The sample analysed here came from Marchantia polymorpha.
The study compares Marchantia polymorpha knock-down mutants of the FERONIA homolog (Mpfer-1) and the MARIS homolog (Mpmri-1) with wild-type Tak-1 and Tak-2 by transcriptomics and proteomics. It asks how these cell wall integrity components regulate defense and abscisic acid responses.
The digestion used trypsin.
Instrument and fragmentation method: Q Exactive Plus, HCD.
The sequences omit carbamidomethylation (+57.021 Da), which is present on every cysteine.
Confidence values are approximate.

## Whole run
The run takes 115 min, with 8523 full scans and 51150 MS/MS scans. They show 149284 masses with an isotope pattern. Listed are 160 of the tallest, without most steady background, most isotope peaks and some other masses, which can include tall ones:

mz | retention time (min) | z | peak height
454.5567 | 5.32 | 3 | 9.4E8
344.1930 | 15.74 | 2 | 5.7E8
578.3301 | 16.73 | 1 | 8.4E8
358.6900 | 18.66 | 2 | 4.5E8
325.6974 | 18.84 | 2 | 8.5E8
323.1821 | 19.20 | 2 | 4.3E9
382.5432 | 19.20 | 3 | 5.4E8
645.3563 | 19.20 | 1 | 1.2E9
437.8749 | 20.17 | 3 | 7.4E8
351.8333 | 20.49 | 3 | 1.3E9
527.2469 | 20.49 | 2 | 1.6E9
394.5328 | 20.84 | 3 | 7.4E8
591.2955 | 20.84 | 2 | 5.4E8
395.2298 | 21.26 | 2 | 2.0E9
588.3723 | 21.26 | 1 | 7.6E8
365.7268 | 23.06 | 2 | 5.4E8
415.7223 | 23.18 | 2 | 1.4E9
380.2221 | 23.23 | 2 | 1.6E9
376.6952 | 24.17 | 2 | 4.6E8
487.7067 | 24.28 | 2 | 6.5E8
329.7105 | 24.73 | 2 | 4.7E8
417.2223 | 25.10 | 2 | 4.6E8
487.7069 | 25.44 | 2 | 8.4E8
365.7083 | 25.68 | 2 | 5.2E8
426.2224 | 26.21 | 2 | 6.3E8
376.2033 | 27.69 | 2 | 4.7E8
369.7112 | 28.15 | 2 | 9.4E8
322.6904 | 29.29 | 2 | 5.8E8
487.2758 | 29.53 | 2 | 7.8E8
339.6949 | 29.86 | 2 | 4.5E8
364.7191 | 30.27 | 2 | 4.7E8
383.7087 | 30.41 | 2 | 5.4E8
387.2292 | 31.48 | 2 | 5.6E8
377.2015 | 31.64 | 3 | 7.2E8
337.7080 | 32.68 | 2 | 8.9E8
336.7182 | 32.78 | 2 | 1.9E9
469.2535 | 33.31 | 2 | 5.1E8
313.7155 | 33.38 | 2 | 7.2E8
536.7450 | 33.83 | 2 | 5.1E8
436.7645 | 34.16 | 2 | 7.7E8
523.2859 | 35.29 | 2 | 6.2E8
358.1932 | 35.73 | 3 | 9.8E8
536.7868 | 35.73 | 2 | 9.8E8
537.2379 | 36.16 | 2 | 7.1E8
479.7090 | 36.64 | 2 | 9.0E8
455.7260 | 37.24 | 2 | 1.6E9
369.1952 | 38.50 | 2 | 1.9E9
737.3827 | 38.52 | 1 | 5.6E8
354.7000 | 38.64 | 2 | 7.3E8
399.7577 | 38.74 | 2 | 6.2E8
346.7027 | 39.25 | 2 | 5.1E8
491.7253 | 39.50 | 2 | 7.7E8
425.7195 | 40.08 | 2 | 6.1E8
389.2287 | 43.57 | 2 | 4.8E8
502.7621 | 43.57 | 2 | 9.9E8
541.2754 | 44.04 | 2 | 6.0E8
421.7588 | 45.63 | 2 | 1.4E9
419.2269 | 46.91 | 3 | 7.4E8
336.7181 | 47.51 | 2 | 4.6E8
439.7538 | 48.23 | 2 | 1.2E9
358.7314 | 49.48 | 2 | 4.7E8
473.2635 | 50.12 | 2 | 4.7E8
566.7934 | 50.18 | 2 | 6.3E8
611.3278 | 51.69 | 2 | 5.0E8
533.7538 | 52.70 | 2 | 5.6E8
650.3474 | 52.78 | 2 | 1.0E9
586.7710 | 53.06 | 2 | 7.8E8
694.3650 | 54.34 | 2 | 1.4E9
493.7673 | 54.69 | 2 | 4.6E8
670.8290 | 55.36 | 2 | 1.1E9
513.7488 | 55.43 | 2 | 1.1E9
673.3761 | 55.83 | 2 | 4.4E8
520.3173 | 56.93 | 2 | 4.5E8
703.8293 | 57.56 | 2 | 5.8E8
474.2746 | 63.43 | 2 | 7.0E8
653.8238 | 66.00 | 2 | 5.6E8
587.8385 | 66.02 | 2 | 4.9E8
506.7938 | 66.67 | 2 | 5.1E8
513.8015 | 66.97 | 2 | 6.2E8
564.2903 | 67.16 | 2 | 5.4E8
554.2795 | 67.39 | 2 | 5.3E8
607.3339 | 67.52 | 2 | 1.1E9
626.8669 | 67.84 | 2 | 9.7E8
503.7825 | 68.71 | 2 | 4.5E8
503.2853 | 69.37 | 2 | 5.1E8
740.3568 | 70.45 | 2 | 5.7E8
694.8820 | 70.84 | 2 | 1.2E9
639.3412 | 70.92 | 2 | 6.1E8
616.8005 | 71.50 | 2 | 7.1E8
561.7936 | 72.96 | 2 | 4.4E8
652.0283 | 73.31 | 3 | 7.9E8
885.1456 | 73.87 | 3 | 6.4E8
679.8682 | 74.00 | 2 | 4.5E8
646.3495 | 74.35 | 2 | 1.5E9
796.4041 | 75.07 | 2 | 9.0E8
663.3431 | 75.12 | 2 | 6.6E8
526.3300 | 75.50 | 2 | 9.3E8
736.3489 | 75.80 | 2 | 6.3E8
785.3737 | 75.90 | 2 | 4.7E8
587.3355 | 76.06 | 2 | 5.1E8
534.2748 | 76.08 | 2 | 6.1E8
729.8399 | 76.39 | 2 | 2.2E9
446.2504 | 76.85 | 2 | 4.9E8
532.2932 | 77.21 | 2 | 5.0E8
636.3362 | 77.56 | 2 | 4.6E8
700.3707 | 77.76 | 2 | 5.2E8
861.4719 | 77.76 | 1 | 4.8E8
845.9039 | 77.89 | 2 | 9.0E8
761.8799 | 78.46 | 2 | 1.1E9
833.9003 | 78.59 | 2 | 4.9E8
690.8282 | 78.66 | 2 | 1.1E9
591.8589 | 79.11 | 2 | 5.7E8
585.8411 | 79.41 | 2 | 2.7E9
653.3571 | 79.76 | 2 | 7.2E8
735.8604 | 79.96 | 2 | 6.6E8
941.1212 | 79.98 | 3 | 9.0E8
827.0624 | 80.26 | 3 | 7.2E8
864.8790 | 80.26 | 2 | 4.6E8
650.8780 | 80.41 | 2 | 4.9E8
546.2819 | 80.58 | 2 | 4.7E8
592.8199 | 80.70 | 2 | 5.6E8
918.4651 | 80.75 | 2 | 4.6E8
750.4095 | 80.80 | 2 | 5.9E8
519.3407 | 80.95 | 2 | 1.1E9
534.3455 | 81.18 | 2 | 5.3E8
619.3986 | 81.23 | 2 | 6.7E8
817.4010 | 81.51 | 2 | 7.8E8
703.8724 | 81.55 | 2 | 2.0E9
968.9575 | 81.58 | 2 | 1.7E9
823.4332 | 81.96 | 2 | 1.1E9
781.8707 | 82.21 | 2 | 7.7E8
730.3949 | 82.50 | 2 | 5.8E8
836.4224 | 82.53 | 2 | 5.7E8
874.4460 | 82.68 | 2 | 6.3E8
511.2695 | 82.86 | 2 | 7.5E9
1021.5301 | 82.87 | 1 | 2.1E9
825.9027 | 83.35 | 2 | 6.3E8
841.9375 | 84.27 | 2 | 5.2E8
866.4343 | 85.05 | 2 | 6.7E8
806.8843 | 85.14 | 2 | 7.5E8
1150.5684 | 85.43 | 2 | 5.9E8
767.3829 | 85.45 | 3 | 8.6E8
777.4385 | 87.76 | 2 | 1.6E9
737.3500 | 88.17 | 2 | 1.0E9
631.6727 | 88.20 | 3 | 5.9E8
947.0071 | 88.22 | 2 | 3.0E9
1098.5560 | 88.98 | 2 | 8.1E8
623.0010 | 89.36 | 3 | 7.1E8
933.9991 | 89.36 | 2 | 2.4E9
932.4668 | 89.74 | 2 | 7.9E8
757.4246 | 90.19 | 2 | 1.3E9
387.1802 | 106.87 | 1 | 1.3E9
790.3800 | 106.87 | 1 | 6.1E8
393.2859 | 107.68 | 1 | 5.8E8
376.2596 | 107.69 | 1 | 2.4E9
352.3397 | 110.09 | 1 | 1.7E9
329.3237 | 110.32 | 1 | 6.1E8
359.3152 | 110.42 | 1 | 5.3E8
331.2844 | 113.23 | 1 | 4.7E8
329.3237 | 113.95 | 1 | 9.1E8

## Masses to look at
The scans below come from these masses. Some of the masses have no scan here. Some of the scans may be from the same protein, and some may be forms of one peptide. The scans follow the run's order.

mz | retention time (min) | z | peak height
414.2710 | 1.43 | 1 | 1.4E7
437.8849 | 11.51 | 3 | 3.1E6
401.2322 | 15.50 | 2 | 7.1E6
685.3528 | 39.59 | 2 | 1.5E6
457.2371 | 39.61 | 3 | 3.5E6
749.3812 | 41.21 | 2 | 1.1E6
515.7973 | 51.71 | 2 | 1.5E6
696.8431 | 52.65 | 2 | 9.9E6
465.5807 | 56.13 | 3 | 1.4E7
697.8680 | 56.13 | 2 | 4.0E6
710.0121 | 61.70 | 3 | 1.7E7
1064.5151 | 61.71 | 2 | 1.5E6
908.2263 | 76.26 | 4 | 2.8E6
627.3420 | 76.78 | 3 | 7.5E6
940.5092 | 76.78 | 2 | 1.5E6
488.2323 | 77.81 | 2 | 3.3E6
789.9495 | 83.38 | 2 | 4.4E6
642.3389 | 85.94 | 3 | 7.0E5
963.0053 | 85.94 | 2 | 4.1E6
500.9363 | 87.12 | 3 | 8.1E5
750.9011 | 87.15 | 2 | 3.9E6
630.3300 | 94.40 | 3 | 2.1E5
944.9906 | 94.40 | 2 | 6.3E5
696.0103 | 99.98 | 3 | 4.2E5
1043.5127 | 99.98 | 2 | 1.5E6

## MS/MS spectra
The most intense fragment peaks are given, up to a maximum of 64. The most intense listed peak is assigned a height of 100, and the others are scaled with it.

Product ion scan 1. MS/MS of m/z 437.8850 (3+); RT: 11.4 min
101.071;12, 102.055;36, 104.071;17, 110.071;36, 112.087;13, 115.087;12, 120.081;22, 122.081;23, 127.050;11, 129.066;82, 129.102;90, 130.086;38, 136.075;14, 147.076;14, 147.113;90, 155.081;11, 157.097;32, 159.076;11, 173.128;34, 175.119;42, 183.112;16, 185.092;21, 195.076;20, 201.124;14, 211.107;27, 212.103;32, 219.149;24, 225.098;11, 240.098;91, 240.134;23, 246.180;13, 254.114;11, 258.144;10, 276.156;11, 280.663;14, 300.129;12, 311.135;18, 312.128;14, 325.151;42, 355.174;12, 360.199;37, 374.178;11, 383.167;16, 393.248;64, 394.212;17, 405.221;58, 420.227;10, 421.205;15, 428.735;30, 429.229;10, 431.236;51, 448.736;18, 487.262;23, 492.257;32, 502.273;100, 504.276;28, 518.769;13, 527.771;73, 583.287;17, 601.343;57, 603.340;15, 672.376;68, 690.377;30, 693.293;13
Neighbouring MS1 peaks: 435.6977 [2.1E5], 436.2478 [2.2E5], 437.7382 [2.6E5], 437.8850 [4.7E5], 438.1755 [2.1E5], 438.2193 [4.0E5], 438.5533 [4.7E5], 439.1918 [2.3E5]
Identified fragments: {"Imm-Q": 101.071, "a1": 102.055, "Imm-H": 110.071, "Imm-R-NH3": 112.087, "AS internal": 159.076, "y1": 175.119, "SH internal": 225.098, "b2-H2O": 240.098, "b3-H2O": 311.135, "b6-NH3++": 312.128, "y3": 360.199, "ASSH internal": 383.167, "y8++": 405.221, "y4": 431.236, "y9++": 448.736, "y10++": 492.257, "y5": 502.273, "y11-H2O++": 518.769, "y11++": 527.771, "y12-NH3++": 583.287, "y6": 601.343, "y7": 672.376, "b7-H2O": 693.293}
Putative peptide: EQASSHAVAAANR
Certainty: 99%
Not ruled out: -

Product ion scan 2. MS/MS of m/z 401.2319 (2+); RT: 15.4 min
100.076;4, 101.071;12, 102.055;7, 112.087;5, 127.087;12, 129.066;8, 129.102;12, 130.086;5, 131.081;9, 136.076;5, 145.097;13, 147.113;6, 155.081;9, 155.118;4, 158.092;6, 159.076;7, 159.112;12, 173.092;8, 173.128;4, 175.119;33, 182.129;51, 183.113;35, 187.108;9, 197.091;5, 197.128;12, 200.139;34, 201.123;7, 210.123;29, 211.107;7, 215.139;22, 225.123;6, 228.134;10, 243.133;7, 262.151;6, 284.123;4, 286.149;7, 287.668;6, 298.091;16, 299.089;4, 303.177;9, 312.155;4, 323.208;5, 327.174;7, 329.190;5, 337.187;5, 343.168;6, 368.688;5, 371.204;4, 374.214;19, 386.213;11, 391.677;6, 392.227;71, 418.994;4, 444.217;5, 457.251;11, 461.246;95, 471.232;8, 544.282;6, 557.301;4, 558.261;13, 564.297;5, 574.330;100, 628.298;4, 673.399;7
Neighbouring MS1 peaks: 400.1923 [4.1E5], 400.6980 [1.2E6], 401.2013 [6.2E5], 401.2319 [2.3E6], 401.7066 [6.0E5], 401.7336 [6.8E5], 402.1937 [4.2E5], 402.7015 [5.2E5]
Identified fragments: {"a1": 101.071, "Imm-R-NH3": 112.087, "SA-CO internal": 131.081, "y1-NH3": 158.092, "SA internal": 159.076, "IS-CO internal": 173.128, "y1": 175.119, "IS-H2O internal": 183.113, "a2": 200.139, "IS internal": 201.123, "b2-H2O": 210.123, "b2-NH3": 211.107, "b2": 228.134, "y2-NH3": 286.149, "y5++": 287.668, "y2": 303.177, "b3-H2O": 323.208, "y3": 374.214, "prec-H2O++": 392.227, "y4-NH3": 444.217, "y4": 461.246, "y5-NH3": 557.301, "y5": 574.330, "y6": 673.399}
Putative peptide: QVISAQR
Certainty: 99%
Not ruled out: -

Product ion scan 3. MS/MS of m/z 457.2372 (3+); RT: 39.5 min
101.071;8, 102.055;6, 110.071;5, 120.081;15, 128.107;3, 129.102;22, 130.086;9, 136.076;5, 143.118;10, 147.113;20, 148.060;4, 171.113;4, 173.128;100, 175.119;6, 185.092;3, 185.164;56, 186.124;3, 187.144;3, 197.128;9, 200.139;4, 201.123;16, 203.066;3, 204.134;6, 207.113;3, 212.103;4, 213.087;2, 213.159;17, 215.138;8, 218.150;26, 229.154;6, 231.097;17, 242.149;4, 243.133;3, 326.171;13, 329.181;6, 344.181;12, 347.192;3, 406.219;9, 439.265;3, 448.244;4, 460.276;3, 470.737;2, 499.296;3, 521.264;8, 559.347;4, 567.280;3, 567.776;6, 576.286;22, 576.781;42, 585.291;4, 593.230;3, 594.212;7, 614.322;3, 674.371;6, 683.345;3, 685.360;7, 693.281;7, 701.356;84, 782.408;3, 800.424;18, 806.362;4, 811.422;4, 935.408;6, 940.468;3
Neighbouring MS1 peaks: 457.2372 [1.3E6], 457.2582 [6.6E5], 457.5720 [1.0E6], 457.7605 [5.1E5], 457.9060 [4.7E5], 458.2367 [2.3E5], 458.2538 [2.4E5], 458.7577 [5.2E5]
Identified fragments: {"Imm-Q": 101.071, "Imm-E": 102.055, "Imm-H": 110.071, "y1-H2O": 129.102, "y1-NH3": 130.086, "y1": 147.113, "a2": 173.128, "VL-CO internal": 185.164, "y2-H2O": 200.139, "b2": 201.123, "TE-H2O internal": 213.087, "VL internal": 213.159, "LE-CO internal": 215.138, "y2": 218.150, "TE internal": 231.097, "LQ internal": 242.149, "LE internal": 243.133, "b3": 329.181, "y3": 347.192, "y7++": 406.219, "y4": 460.276, "y8++": 470.737, "y9++": 521.264, "y5": 559.347, "b10-H2O++": 567.776, "y10-H2O++": 576.286, "b10++": 576.781, "y10++": 585.291, "y6": 674.371, "y7": 811.422, "y8": 940.468}
Putative peptide: SLQTEHDVLEAK
Certainty: 99%
Not ruled out: -

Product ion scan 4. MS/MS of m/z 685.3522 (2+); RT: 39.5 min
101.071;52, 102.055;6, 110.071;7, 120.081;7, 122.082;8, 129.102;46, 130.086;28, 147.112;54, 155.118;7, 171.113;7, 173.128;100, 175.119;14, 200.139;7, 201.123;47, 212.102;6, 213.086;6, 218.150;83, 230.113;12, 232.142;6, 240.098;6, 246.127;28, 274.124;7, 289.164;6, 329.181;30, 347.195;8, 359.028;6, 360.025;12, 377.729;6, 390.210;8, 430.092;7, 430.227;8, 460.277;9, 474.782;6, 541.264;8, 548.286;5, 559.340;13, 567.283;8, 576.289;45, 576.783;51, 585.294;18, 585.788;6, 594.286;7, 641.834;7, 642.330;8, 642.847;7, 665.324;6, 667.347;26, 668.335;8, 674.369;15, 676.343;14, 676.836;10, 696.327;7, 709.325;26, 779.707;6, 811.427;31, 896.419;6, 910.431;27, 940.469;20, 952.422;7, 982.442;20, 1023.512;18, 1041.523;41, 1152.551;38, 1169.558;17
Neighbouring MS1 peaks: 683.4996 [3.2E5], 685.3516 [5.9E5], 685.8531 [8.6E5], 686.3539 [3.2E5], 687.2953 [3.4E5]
The same neutral mass as scan 3, in a different charge state and at about the same time. The peaks in common include scan 3's y2, y3, y4, y5, y6, y7, y8 and y10++.
Identified fragments: {"Imm-Q": 101.071, "Imm-E": 102.055, "Imm-H": 110.071, "y1-H2O": 129.102, "y1-NH3": 130.086, "y1": 147.112, "a2": 173.128, "y2-H2O": 200.139, "b2": 201.123, "QT-H2O internal": 212.102, "y2": 218.150, "QT internal": 230.113, "b3": 329.181, "y3": 347.195, "b4": 430.227, "y4": 460.277, "b5-H2O": 541.264, "y5": 559.340, "y10-H2O++": 576.289, "b10++": 576.783, "y10++": 585.294, "y11++": 641.834, "y11++ isotope": 642.330, "a6": 668.335, "y6": 674.369, "prec-H2O++": 676.343, "prec-NH3++": 676.836, "b6": 696.327, "y7": 811.427, "b8": 910.431, "y8": 940.469, "b9": 1023.512, "y9": 1041.523, "b10": 1152.551, "y10": 1169.558}
Putative peptide: SLQTEHDVLEAK
Certainty: 99%
Not ruled out: -

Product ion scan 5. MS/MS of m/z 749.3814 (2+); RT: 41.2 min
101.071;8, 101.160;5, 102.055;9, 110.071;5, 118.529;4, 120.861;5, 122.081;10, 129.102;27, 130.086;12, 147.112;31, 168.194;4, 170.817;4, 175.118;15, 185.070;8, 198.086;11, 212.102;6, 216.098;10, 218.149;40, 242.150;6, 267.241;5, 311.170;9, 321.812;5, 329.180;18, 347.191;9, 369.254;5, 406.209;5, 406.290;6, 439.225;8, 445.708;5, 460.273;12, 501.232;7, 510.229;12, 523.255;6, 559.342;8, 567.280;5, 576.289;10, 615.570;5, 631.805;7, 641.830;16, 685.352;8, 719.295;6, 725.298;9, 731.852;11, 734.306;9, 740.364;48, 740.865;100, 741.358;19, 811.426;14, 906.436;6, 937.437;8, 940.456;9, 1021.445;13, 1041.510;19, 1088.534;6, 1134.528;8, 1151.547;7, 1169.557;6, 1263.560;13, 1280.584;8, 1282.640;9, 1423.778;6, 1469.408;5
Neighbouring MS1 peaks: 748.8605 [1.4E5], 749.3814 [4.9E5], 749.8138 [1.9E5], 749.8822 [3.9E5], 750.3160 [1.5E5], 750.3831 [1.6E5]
Relative to scan 4, this peptide measures about 128.06 Da heavier. The peaks in common include that scan's y3, y4, y5, y7, y8, y9, y10 and y11++. Moved by the same mass: scan 4's b2 to 329.180 (b3 here), b9 to 1151.547 (b10 here), b10 to 1280.584 (b11 here).
Identified fragments: {"a1": 101.071, "Imm-E": 102.055, "Imm-H": 110.071, "y1-H2O": 129.102, "y1-NH3": 130.086, "y1": 147.112, "b2-H2O": 198.086, "b2": 216.098, "y2": 218.149, "LQ internal": 242.150, "b3-H2O": 311.170, "b3": 329.180, "y3": 347.191, "y7++": 406.209, "b4-H2O": 439.225, "y4": 460.273, "y5": 559.342, "b10-H2O++": 567.280, "b10++": 576.289, "b11-H2O++": 631.805, "y11++": 641.830, "y12++": 685.352, "prec-H2O++": 740.364, "prec-NH3++": 740.865, "y7": 811.426, "y8": 940.456, "b9-NH3": 1021.445, "y9": 1041.510, "b10-NH3": 1134.528, "b10": 1151.547, "y10": 1169.557, "b11-NH3": 1263.560, "b11": 1280.584, "y11": 1282.640}
Putative peptide: QSLQTEHDVLEAK
Certainty: 99%
Not ruled out: -

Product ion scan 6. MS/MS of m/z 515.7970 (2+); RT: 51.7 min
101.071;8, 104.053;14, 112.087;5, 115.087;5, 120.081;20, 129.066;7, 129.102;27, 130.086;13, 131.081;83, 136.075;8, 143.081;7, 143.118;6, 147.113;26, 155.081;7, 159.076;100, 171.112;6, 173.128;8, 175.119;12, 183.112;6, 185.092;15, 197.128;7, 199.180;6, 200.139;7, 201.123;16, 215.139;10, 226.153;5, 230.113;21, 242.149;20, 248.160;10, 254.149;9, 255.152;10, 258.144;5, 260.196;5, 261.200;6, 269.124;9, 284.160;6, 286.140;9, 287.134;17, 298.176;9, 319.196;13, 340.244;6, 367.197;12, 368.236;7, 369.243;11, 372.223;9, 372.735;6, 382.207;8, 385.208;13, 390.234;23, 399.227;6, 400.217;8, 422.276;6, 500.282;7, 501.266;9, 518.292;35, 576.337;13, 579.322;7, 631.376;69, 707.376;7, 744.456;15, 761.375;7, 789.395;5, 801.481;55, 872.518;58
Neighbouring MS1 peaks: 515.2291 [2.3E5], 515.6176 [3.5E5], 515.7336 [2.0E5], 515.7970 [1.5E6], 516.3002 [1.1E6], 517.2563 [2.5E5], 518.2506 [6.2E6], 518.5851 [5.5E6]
Identified fragments: {"Imm-Q": 101.071, "AA-CO internal": 115.087, "AG internal": 129.066, "y1-H2O": 129.102, "y1-NH3": 130.086, "a2": 131.081, "AA internal": 143.081, "GL-CO internal": 143.118, "y1": 147.113, "b2": 159.076, "GL internal": 171.112, "b3": 230.113, "IQ internal": 242.149, "y2": 248.160, "b4-H2O": 269.124, "b4": 287.134, "y3": 319.196, "y4-H2O": 372.223, "y7++": 372.735, "b5-H2O": 382.207, "y4": 390.234, "b5": 400.217, "y5-H2O": 500.282, "y5-NH3": 501.266, "y5": 518.292, "y6": 631.376, "y7": 744.456, "y8": 801.481, "y9": 872.518}
Putative peptide: SAAGLIQAATK
Certainty: 99%
Not ruled out: -

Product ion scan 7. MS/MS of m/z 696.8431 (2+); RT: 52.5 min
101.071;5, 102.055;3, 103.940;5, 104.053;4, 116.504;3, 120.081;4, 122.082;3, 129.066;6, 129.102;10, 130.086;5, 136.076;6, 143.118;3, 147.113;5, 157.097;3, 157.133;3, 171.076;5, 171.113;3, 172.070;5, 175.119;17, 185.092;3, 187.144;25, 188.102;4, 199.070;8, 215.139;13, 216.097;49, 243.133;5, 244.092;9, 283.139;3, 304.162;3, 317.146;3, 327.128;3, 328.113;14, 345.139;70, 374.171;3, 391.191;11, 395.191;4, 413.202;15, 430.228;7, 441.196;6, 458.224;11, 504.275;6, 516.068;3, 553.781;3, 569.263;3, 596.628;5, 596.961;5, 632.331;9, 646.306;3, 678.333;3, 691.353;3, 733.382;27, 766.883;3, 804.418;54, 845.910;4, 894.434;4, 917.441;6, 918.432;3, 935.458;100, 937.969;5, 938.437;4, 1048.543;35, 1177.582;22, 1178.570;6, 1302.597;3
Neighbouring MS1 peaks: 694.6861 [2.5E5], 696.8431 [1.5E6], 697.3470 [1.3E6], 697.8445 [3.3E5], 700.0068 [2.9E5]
Identified fragments: {"Imm-Q": 101.071, "Imm-E": 102.055, "Imm-M": 104.053, "y1": 175.119, "a2": 188.102, "b2-NH3": 199.070, "EI-CO internal": 215.139, "b2": 216.097, "EI internal": 243.133, "NE internal": 244.092, "y2": 304.162, "a3": 317.146, "b3-H2O": 327.128, "b3-NH3": 328.113, "b3": 345.139, "EIM internal": 374.171, "y3": 391.191, "a4": 430.228, "b4-NH3": 441.196, "b4": 458.224, "y4": 504.275, "y5": 632.331, "y6": 733.382, "y7": 804.418, "y8-H2O": 917.441, "y8-NH3": 918.432, "y8": 935.458, "y9": 1048.543, "y10": 1177.582}
Putative peptide: TNEIMATQISER
Certainty: 99%
Not ruled out: -

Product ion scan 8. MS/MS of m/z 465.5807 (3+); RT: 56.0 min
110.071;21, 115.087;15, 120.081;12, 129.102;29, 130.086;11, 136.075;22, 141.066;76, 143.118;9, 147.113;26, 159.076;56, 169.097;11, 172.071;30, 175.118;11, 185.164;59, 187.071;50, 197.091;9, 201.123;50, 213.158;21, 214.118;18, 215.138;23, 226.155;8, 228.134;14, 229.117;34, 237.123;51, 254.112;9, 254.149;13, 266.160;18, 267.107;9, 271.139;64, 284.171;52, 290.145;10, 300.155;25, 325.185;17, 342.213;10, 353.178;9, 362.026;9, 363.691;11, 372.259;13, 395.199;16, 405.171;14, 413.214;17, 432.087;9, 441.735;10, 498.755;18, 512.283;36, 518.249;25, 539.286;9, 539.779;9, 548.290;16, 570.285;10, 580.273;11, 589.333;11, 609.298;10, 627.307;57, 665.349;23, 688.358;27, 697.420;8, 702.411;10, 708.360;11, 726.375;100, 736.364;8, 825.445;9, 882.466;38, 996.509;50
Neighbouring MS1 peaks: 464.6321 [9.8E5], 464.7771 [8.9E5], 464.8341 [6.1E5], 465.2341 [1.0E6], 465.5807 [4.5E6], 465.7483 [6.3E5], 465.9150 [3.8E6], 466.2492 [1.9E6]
Identified fragments: {"Imm-H": 110.071, "y1-H2O": 129.102, "y1-NH3": 130.086, "y1": 147.113, "a2": 159.076, "NG internal": 172.071, "IV-CO internal": 185.164, "b2": 187.071, "DI-CO internal": 201.123, "IV internal": 213.158, "VN internal": 214.118, "DI internal": 229.117, "y2-H2O": 266.160, "EH internal": 267.107, "VNG internal": 271.139, "y2": 284.171, "b3": 300.155, "y6++": 363.691, "y3-H2O": 395.199, "y3": 413.214, "y8++": 441.735, "y9++": 498.755, "y4": 512.283, "y10-H2O++": 539.286, "y10-NH3++": 539.779, "y10++": 548.290, "b6": 570.285, "y5-H2O": 609.298, "y5": 627.307, "y6-H2O": 708.360, "y6": 726.375, "y7": 825.445, "y8": 882.466, "y9": 996.509}
Putative peptide: ADIVNGVVDVEHK
Certainty: 99%
Not ruled out: -

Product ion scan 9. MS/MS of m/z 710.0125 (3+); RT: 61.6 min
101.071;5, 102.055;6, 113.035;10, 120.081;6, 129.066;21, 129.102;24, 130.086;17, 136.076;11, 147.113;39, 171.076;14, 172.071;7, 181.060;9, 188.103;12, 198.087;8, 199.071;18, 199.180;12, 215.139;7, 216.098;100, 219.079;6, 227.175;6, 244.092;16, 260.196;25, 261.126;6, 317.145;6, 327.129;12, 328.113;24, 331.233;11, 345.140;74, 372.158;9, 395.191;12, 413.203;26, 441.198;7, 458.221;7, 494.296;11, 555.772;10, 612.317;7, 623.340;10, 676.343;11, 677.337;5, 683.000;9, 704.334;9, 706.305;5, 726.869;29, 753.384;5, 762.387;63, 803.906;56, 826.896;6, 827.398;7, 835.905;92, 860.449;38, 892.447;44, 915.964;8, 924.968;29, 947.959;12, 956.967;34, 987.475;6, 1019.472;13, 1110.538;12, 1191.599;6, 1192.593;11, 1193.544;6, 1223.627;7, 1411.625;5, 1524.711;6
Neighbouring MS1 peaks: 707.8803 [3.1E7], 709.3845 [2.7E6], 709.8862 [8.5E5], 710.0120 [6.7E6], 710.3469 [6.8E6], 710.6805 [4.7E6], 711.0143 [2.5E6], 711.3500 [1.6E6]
Compared with scan 7, the neutral mass is about 735.34 Da heavier. Shared peaks include that scan's b2, b3 and b4.
Identified fragments: {"Imm-Q": 101.071, "Imm-E": 102.055, "y1-H2O": 129.102, "y1-NH3": 130.086, "Imm-Y": 136.076, "y1": 147.113, "a2": 188.103, "b2-H2O": 198.087, "b2-NH3": 199.071, "b2": 216.098, "M(+15.99)A internal": 219.079, "NE internal": 244.092, "y2": 260.196, "IM(+15.99) internal": 261.126, "a3": 317.145, "b3-H2O": 327.129, "b3-NH3": 328.113, "y3": 331.233, "b3": 345.140, "b4-NH3": 441.198, "b4": 458.221, "y4": 494.296, "y9++": 555.772, "y10++": 612.317, "y5": 623.340, "y11++": 676.343, "prec-NH3+++": 704.334, "y12++": 726.869, "y13-H2O++": 753.384, "y13++": 762.387, "y14-CH4SO++": 803.906, "y14-H2O++": 826.896, "y14-NH3++": 827.398, "y14++": 835.905, "y15-CH4SO++": 860.449, "y15++": 892.447, "y16-CH4SO++": 924.968, "y16-H2O++": 947.959, "y16++": 956.967, "y9": 1110.538, "y10": 1223.627}
Putative peptide: TNEIM(+15.99)ATQISERDEYALK
Certainty: 99%
Not ruled out: -

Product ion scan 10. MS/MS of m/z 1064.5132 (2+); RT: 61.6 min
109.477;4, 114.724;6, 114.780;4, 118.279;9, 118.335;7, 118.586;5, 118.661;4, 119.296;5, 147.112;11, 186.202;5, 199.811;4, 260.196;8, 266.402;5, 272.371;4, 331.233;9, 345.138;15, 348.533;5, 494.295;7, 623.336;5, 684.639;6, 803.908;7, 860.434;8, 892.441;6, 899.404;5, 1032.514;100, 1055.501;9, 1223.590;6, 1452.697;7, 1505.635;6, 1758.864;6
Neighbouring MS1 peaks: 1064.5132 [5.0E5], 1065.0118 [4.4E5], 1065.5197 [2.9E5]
The same neutral mass as scan 9, at another charge and at about the same time. Shared peaks include that scan's b3, y1, y2, y3, y4, y5 and y15++.
Identified fragments: {"y1": 147.112, "y2": 260.196, "y3": 331.233, "b3": 345.138, "y4": 494.295, "y5": 623.336, "y15++": 892.441, "b15++": 899.404, "prec-CH4SO++": 1032.514, "prec-H2O++": 1055.501}
Putative peptide: TNEIM(+15.99)ATQISERDEYALK
Certainty: 90%
Not ruled out: -

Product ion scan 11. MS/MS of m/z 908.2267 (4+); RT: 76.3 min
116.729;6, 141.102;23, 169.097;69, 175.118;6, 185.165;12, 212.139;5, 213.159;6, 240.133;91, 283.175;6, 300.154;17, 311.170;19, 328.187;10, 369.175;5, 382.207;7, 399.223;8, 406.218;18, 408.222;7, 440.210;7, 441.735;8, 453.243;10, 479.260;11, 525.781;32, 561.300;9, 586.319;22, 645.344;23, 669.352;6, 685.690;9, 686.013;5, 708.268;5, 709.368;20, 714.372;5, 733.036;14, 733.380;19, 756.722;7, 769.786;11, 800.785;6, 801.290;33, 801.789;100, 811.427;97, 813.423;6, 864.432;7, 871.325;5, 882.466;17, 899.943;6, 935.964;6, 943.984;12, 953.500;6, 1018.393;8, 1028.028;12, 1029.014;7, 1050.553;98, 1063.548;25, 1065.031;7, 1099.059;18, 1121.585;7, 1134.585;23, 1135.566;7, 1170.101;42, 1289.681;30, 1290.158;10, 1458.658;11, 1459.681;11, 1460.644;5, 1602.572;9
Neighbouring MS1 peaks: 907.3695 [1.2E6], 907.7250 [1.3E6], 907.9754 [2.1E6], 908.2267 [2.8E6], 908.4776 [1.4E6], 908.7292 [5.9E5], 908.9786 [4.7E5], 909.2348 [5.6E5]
Identified fragments: {"AP-CO internal": 141.102, "AP internal": 169.097, "IV-CO internal": 185.165, "IV internal": 213.159, "AAP internal": 240.133, "b3": 300.154, "AAAP internal": 311.170, "DIV internal": 328.187, "APEA internal": 369.175, "PAAAA internal": 382.207, "b4": 399.223, "y9++": 406.218, "PAAPA internal": 408.222, "PEAAA internal": 440.210, "y10++": 441.735, "PAAAAA internal": 453.243, "PAAPAA internal": 479.260, "y12++": 525.781, "y13++": 561.300, "y6": 586.319, "y15++": 645.344, "b7": 669.352, "b21+++": 685.690, "b22+++": 709.368, "y8": 714.372, "b23+++": 733.036, "b24+++": 756.722, "y9": 811.427, "b17-NH3++": 864.432, "y10": 882.466, "b18-NH3++": 899.943, "b19++": 943.984, "y11": 953.500, "b21++": 1028.028, "y12": 1050.553, "b22++": 1063.548, "b23++": 1099.059, "y13": 1121.585, "b24++": 1134.585, "b25++": 1170.101, "y15": 1289.681}
Putative peptide: ADIVNGVVDVEHKAPEAAAPAAAAAPAAPAAPGAPAEAAK as its M+2 isotope
Certainty: 90%
Not ruled out: -

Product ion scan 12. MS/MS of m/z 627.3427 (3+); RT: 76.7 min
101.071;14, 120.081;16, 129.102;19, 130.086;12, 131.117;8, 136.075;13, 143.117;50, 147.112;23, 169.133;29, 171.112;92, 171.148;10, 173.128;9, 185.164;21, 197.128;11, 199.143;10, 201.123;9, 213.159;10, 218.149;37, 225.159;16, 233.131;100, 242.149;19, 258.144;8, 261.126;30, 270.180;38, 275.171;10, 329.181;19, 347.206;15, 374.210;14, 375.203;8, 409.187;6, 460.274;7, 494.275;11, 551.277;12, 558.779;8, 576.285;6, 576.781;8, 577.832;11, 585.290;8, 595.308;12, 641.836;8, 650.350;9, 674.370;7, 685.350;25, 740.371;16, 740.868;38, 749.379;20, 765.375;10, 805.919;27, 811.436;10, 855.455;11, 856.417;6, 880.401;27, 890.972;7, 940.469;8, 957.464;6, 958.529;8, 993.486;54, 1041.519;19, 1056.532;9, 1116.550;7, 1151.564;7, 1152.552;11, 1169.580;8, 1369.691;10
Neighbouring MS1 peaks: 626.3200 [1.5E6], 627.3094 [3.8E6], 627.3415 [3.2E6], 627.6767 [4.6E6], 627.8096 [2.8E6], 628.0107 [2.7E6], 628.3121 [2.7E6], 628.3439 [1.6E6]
Relative to scan 5, this peptide measures about 382.26 Da heavier. Shared peaks include that scan's y2, y4, y7, y8, y9, y10, y11++ and y12++.
Identified fragments: {"Imm-Q": 101.071, "y1-H2O": 129.102, "y1-NH3": 130.086, "a2": 143.117, "y1": 147.112, "b2": 171.112, "VL-CO internal": 185.164, "y2-NH3": 201.123, "VL internal": 213.159, "y2": 218.149, "LQ internal": 242.149, "b3": 270.180, "y3-H2O": 329.181, "y4": 460.274, "y10-H2O++": 576.285, "y10-NH3++": 576.781, "y10++": 585.290, "b11-NH3++": 595.308, "y11++": 641.836, "y6": 674.370, "y12++": 685.350, "y13-H2O++": 740.371, "y13-NH3++": 740.868, "y13++": 749.379, "y14++": 805.919, "y7": 811.436, "y15++": 855.455, "y16++": 890.972, "y8": 940.469, "y9": 1041.519, "y10-H2O": 1151.564, "y10-NH3": 1152.552, "y10": 1169.580, "y12": 1369.691}
Putative peptide: VAVLQSLQTEHDVLEAK
Certainty: 99%
Not ruled out: -

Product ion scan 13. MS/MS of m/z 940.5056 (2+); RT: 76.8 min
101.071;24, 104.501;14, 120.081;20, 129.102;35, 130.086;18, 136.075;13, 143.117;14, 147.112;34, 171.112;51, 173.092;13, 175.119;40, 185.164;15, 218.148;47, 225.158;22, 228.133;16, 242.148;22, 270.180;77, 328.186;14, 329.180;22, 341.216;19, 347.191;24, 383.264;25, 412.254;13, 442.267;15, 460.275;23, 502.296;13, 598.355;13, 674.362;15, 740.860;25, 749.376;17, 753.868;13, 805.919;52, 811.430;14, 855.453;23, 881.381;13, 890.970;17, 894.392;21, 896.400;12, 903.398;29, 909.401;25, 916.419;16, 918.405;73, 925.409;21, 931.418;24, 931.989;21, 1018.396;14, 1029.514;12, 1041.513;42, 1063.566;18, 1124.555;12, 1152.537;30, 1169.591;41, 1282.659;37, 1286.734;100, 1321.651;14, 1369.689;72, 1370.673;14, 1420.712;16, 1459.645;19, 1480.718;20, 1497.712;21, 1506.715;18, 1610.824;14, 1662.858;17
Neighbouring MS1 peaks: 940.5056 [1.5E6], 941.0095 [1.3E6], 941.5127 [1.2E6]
Same neutral mass as scan 12, in a different charge state and at about the same time. The peaks in common include scan 12's y6, y7, y9, y12, y13++, y14++, y15++ and y16++.
Identified fragments: {"Imm-Q": 101.071, "y1-H2O": 129.102, "y1-NH3": 130.086, "a2": 143.117, "y1": 147.112, "b2": 171.112, "y2": 218.148, "LQ internal": 242.148, "b3": 270.180, "DVL internal": 328.186, "y3-H2O": 329.180, "VLQ internal": 341.216, "y3": 347.191, "b4": 383.264, "AVLQ internal": 412.254, "y4-H2O": 442.267, "y4": 460.275, "b6": 598.355, "y6": 674.362, "y13-NH3++": 740.860, "y13++": 749.376, "y14++": 805.919, "y7": 811.430, "y15++": 855.453, "y16++": 890.970, "prec-NH3++": 931.989, "y9": 1041.513, "y10-NH3": 1152.537, "y11": 1282.659, "y12": 1369.689, "y13-NH3": 1480.718, "y14": 1610.824, "b15": 1662.858}
Putative peptide: VAVLQSLQTEHDVLEAK
Certainty: 99%
Not ruled out: -

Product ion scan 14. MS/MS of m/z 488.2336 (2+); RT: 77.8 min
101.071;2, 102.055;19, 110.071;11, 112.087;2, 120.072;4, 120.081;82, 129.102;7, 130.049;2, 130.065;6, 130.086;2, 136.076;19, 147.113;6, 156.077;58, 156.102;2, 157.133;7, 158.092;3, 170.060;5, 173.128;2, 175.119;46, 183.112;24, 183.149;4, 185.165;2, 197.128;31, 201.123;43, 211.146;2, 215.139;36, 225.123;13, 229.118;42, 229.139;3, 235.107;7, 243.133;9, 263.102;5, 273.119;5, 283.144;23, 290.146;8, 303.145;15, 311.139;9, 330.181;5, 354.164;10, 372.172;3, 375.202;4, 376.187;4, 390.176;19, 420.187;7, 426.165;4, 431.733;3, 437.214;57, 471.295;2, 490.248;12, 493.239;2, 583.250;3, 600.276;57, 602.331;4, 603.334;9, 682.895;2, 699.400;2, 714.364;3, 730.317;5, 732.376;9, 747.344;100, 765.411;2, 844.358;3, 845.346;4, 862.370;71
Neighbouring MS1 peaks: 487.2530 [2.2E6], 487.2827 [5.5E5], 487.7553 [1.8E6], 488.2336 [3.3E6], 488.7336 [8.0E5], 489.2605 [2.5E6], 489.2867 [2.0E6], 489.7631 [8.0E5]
Identified fragments: {"Imm-R-NH3": 112.087, "Imm-F": 120.081, "Imm-Y": 136.076, "y1-NH3": 158.092, "y1": 175.119, "a2": 201.123, "b2": 229.118, "DF-CO internal": 235.107, "DF internal": 263.102, "y2-NH3": 273.119, "FY-CO internal": 283.144, "y2": 290.146, "FY internal": 311.139, "b3": 376.187, "y3-NH3": 420.187, "DFY internal": 426.165, "y3": 437.214, "y4-NH3": 583.250, "y4": 600.276, "y5-NH3": 730.317, "y5": 747.344, "y6-H2O": 844.358, "y6-NH3": 845.346, "y6": 862.370}
Putative peptide: LDFYFDR
Certainty: 99%
Not ruled out: -

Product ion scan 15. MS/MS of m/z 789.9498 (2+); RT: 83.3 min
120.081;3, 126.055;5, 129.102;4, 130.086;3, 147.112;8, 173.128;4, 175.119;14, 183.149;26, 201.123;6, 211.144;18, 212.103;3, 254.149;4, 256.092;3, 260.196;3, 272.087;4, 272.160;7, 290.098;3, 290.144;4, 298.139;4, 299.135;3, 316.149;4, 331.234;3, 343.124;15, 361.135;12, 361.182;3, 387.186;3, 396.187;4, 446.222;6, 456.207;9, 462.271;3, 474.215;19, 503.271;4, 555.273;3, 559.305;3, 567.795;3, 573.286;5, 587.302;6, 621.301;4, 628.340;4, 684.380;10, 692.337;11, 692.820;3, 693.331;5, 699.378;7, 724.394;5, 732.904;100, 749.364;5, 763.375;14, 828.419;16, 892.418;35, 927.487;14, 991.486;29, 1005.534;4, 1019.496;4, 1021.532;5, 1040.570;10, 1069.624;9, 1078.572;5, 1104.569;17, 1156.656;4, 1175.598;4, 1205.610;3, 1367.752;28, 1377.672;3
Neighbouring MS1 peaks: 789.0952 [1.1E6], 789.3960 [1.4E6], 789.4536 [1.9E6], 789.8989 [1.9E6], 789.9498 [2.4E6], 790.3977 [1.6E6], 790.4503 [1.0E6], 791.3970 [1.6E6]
Identified fragments: {"y1-H2O": 129.102, "y1-NH3": 130.086, "y1": 147.112, "a2": 183.149, "b2": 211.144, "y2": 260.196, "PNS internal": 299.135, "y3": 331.234, "PPNS internal": 396.187, "y13++": 684.380, "y14-NH3++": 724.394, "y14++": 732.904, "b10": 1005.534, "y10": 1069.624, "y11": 1156.656, "y13": 1367.752}
Putative peptide: IPPNSPANTLIEAIK as its M+1 isotope
Certainty: 99%
Not ruled out: -

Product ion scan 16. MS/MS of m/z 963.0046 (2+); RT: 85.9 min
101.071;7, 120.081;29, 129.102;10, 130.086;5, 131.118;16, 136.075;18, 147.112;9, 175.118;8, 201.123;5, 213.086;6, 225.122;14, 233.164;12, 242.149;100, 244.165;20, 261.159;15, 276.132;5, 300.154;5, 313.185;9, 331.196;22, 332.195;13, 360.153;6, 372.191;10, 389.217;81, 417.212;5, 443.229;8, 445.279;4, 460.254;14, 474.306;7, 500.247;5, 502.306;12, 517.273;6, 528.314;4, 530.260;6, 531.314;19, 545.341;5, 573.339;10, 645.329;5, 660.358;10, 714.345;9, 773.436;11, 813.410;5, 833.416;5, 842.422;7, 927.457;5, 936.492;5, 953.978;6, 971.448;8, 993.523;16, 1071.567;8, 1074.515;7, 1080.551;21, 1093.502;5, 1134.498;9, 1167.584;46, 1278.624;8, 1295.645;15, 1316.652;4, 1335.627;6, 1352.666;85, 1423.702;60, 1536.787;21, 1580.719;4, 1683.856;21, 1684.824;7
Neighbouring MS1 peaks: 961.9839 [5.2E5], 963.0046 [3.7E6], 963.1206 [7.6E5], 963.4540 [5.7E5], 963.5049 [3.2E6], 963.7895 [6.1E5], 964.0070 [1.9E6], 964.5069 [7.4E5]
Identified fragments: {"Imm-Q": 101.071, "Imm-F": 120.081, "y1-H2O": 129.102, "y1-NH3": 130.086, "Imm-Y": 136.075, "y1": 147.112, "SL internal": 201.123, "b2-NH3": 225.122, "FL-CO internal": 233.164, "b2": 242.149, "y2": 244.165, "FL internal": 261.159, "QF internal": 276.132, "y3-H2O": 313.185, "y3": 331.196, "FLA internal": 332.195, "GQSS internal": 360.153, "b3-NH3": 372.191, "b3": 389.217, "QFLA internal": 460.254, "a4": 474.306, "b4": 502.306, "y5": 531.314, "a5": 545.341, "b5": 573.339, "y6": 660.358, "y7": 773.436, "y8": 936.492, "y9": 993.523, "y10": 1080.551, "y11": 1167.584, "y12-NH3": 1278.624, "y12": 1295.645, "y13-NH3": 1335.627, "y13": 1352.666, "y14": 1423.702, "y15": 1536.787, "y16": 1683.856}
Putative peptide: LQFLAGQSSGYLESLSPK
Certainty: 99%
Not ruled out: -

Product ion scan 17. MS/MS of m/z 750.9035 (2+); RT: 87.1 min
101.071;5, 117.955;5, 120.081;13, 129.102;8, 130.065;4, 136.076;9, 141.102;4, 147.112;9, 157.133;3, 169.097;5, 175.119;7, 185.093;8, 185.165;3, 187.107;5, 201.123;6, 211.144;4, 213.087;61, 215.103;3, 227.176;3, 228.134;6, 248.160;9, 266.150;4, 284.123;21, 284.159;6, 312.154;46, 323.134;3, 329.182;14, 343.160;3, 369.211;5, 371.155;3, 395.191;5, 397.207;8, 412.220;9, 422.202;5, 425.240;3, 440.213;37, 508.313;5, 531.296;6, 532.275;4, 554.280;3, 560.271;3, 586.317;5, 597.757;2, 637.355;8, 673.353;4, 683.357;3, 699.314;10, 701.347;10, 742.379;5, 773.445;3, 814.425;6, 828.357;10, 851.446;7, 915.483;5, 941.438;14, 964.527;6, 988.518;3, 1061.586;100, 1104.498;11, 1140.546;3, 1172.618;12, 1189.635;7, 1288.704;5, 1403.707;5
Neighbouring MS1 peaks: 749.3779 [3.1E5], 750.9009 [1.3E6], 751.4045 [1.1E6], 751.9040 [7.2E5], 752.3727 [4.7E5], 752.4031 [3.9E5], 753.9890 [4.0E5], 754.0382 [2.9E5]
Identified fragments: {"Imm-Q": 101.071, "Imm-F": 120.081, "y1-H2O": 129.102, "y1": 147.112, "a2": 185.093, "DV-CO internal": 187.107, "PL internal": 211.144, "b2": 213.087, "DV internal": 215.103, "VQ internal": 228.134, "y2": 248.160, "a3": 284.159, "b3": 312.154, "DVQ internal": 343.160, "a4": 412.220, "b4-H2O": 422.202, "PLVD internal": 425.240, "b4": 440.213, "y4": 508.313, "y9++": 531.296, "PLVDE internal": 554.280, "y10-H2O++": 586.317, "y5": 637.355, "PLVDEF internal": 701.347, "prec-NH3++": 742.379, "y7": 851.446, "y8": 964.527, "y9": 1061.586, "b10": 1140.546, "y10-NH3": 1172.618, "y10": 1189.635, "y11": 1288.704}
Putative peptide: PDVQPLVDEFITK
Certainty: 99%
Not ruled out: -

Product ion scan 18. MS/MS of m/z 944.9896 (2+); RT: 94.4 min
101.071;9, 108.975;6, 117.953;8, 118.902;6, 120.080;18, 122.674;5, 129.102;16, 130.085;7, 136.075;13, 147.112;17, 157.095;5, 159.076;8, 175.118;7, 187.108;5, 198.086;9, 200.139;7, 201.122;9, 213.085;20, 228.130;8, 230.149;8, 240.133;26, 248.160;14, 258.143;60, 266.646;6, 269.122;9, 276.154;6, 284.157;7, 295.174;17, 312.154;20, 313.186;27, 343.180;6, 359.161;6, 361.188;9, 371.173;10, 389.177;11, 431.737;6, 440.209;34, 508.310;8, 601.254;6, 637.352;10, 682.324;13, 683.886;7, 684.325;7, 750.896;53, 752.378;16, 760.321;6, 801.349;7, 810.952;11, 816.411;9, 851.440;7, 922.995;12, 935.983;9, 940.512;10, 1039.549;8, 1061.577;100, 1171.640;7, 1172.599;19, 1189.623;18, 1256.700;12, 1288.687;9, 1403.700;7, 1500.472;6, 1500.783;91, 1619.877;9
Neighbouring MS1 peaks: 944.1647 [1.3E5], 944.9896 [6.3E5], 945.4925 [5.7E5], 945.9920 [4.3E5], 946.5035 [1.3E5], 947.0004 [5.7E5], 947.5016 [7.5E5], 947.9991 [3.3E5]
Relative to scan 17, this peptide measures about 388.17 Da heavier. Recurring here: scan 17's y1, y2, y4, y5, y7, y9, y10 and y11. Shifted by that mass: scan 17's b2 to 601.254 (b6 here).
Identified fragments: {"Imm-Q": 101.071, "Imm-F": 120.080, "a2": 129.102, "y1-NH3": 130.085, "y1": 147.112, "b2": 157.095, "GT internal": 159.076, "VQ-CO internal": 200.139, "PD internal": 213.085, "VQ internal": 228.130, "a3": 230.149, "b3-H2O": 240.133, "y2": 248.160, "b3": 258.143, "PDV internal": 312.154, "a4": 361.188, "b4-H2O": 371.173, "b4": 389.177, "PDVQ internal": 440.209, "y4": 508.310, "b6": 601.254, "y5": 637.352, "b7-H2O": 682.324, "y13++": 750.896, "y6": 752.378, "y14++": 816.411, "y7": 851.440, "prec-H2O++": 935.983, "y9": 1061.577, "y10-H2O": 1171.640, "y10-NH3": 1172.599, "y10": 1189.623, "y11": 1288.687, "y13": 1500.783}
Putative peptide: VGTMPDVQPLVDEFITK
Certainty: 99%
Not ruled out: -

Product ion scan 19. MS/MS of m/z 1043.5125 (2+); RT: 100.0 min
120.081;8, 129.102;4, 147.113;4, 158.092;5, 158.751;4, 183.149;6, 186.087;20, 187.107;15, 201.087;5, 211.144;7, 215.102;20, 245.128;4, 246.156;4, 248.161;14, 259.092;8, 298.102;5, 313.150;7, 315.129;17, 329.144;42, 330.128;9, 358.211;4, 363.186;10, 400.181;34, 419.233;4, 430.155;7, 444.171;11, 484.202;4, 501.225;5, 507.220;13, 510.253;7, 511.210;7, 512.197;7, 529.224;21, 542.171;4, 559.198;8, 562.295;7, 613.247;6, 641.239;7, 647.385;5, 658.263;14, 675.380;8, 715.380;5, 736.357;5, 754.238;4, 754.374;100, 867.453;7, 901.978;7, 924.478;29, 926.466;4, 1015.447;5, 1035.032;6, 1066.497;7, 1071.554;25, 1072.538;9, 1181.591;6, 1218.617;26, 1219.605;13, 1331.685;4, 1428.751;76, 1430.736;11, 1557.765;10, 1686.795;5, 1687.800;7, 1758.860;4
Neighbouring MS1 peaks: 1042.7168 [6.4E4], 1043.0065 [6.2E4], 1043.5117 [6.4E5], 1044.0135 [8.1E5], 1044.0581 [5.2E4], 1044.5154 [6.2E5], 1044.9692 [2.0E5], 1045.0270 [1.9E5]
Identified fragments: {"Imm-F": 120.081, "y1-H2O": 129.102, "y1": 147.113, "NA-CO internal": 158.092, "PI-CO internal": 183.149, "NA internal": 186.087, "a2": 187.107, "AE internal": 201.087, "PI internal": 211.144, "b2": 215.102, "PF internal": 245.128, "y2": 248.161, "EE internal": 259.092, "NAE internal": 315.129, "b3": 329.144, "AEE internal": 330.128, "PIF internal": 358.211, "y3": 363.186, "b4": 400.181, "NAEE internal": 444.171, "a5": 501.225, "PFFD internal": 507.220, "y4": 510.253, "b5-H2O": 511.210, "b5-NH3": 512.197, "b5": 529.224, "b6-NH3": 641.239, "b6": 658.263, "PIFFGL internal": 675.380, "y6-H2O": 736.357, "y6": 754.374, "y7": 867.453, "y8": 924.478, "y9": 1071.554, "y10": 1218.617, "y11": 1331.685, "y12": 1428.751}
Putative peptide: DVNAEEPIFFGLPFFDTK
Certainty: 99%
Not ruled out: -

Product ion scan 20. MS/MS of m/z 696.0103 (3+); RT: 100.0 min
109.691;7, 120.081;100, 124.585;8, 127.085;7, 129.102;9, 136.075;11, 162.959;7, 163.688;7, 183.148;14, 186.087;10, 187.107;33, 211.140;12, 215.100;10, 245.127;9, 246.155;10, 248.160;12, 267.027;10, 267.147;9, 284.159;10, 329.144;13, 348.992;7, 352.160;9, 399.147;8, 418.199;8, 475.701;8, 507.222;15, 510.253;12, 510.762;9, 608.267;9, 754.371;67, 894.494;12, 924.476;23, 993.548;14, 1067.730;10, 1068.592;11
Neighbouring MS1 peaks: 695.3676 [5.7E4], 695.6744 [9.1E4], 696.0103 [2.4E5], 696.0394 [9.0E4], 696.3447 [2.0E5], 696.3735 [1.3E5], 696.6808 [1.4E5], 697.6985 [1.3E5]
The same neutral mass as scan 19, at another charge and at about the same time. Shared peaks include scan 19's b2, b3, y2, y4, y6 and y8.
Identified fragments: {"Imm-F": 120.081, "y2++": 124.585, "y1-H2O": 129.102, "NA internal": 186.087, "a2": 187.107, "b2": 215.100, "PF internal": 245.127, "y2": 248.160, "b3": 329.144, "PFFD internal": 507.222, "y4": 510.253, "PFFDT internal": 608.267, "y6": 754.371, "y8": 924.476}
Putative peptide: DVNAEEPIFFGLPFFDTK
Certainty: 90%
Not ruled out: -

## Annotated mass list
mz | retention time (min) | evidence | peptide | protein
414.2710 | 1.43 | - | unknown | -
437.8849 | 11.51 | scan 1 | EQASSHAVAAANR | Translation initiation factor eIF2B subunit beta (A0A176WQH8)
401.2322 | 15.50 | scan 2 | QVISAQR | Translation initiation factor eIF2B subunit beta (A0A176WQH8)
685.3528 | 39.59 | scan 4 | SLQTEHDVLEAK | Nucleosome assembly protein (A0AAF6BT83)
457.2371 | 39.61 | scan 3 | SLQTEHDVLEAK | Nucleosome assembly protein (A0AAF6BT83)
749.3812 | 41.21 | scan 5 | QSLQTEHDVLEAK | Nucleosome assembly protein (A0AAF6BT83)
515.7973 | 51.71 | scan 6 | SAAGLIQAATK | Protein root UVB sensitive 1, chloroplastic (A0A176WS49)
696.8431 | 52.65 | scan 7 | TNEIMATQISER | Nucleosome assembly protein (A0AAF6BT83)
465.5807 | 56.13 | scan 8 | ADIVNGVVDVEHK | Nucleosome assembly protein (A0AAF6BT83)
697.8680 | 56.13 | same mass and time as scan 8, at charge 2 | ADIVNGVVDVEHK | Nucleosome assembly protein (A0AAF6BT83)
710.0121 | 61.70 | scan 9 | TNEIM(+15.99)ATQISERDEYALK | Nucleosome assembly protein (A0AAF6BT83)
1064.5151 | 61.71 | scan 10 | TNEIM(+15.99)ATQISERDEYALK | Nucleosome assembly protein (A0AAF6BT83)
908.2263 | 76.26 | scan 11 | ADIVNGVVDVEHKAPEAAAPAAAAAPAAPAAPGAPAEAAK as its M+2 isotope | Nucleosome assembly protein (A0AAF6BT83)
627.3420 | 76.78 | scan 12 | VAVLQSLQTEHDVLEAK | Nucleosome assembly protein (A0AAF6BT83)
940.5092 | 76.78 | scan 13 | VAVLQSLQTEHDVLEAK | Nucleosome assembly protein (A0AAF6BT83)
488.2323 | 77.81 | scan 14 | LDFYFDR | Nucleosome assembly protein (A0AAF6BT83)
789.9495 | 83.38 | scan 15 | IPPNSPANTLIEAIK as its M+1 isotope | Translation initiation factor eIF2B subunit beta (A0A176WQH8)
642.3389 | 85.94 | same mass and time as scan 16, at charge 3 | LQFLAGQSSGYLESLSPK | Nucleosome assembly protein (A0AAF6BT83)
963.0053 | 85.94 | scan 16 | LQFLAGQSSGYLESLSPK | Nucleosome assembly protein (A0AAF6BT83)
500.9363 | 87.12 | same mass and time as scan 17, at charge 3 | PDVQPLVDEFITK | Translation initiation factor eIF2B subunit beta (A0A176WQH8)
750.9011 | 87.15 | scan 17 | PDVQPLVDEFITK | Translation initiation factor eIF2B subunit beta (A0A176WQH8)
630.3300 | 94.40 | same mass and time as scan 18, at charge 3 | VGTMPDVQPLVDEFITK | Translation initiation factor eIF2B subunit beta (A0A176WQH8)
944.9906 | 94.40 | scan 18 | VGTMPDVQPLVDEFITK | Translation initiation factor eIF2B subunit beta (A0A176WQH8)
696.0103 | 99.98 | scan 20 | DVNAEEPIFFGLPFFDTK | Protein root UVB sensitive 1, chloroplastic (A0A176WS49)
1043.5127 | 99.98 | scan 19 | DVNAEEPIFFGLPFFDTK | Protein root UVB sensitive 1, chloroplastic (A0A176WS49)

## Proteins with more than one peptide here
- Scans 1, 2, 15, 17 and 18: 5 peptides of Translation initiation factor eIF2B subunit beta (AXG93_2528s1590, A0A176WQH8). These scans cover residues 271-287, 309-330 and 388-400 of its 641 residues.
- Scans 3, 4, 5, 7, 8, 9, 10, 11, 12, 13, 14 and 16: 9 peptides of Nucleosome assembly protein (Mp_6g17990, A0AAF6BT83). These scans cover residues 44-61, 66-82, 106-145, 161-178 and 196-202 of its 400 residues.
- Scans 6, 19 and 20: 2 peptides of Protein root UVB sensitive 1, chloroplastic (AXG93_2587s1460, A0A176WS49). These scans cover residues 533-543 and 642-659 of its 821 residues.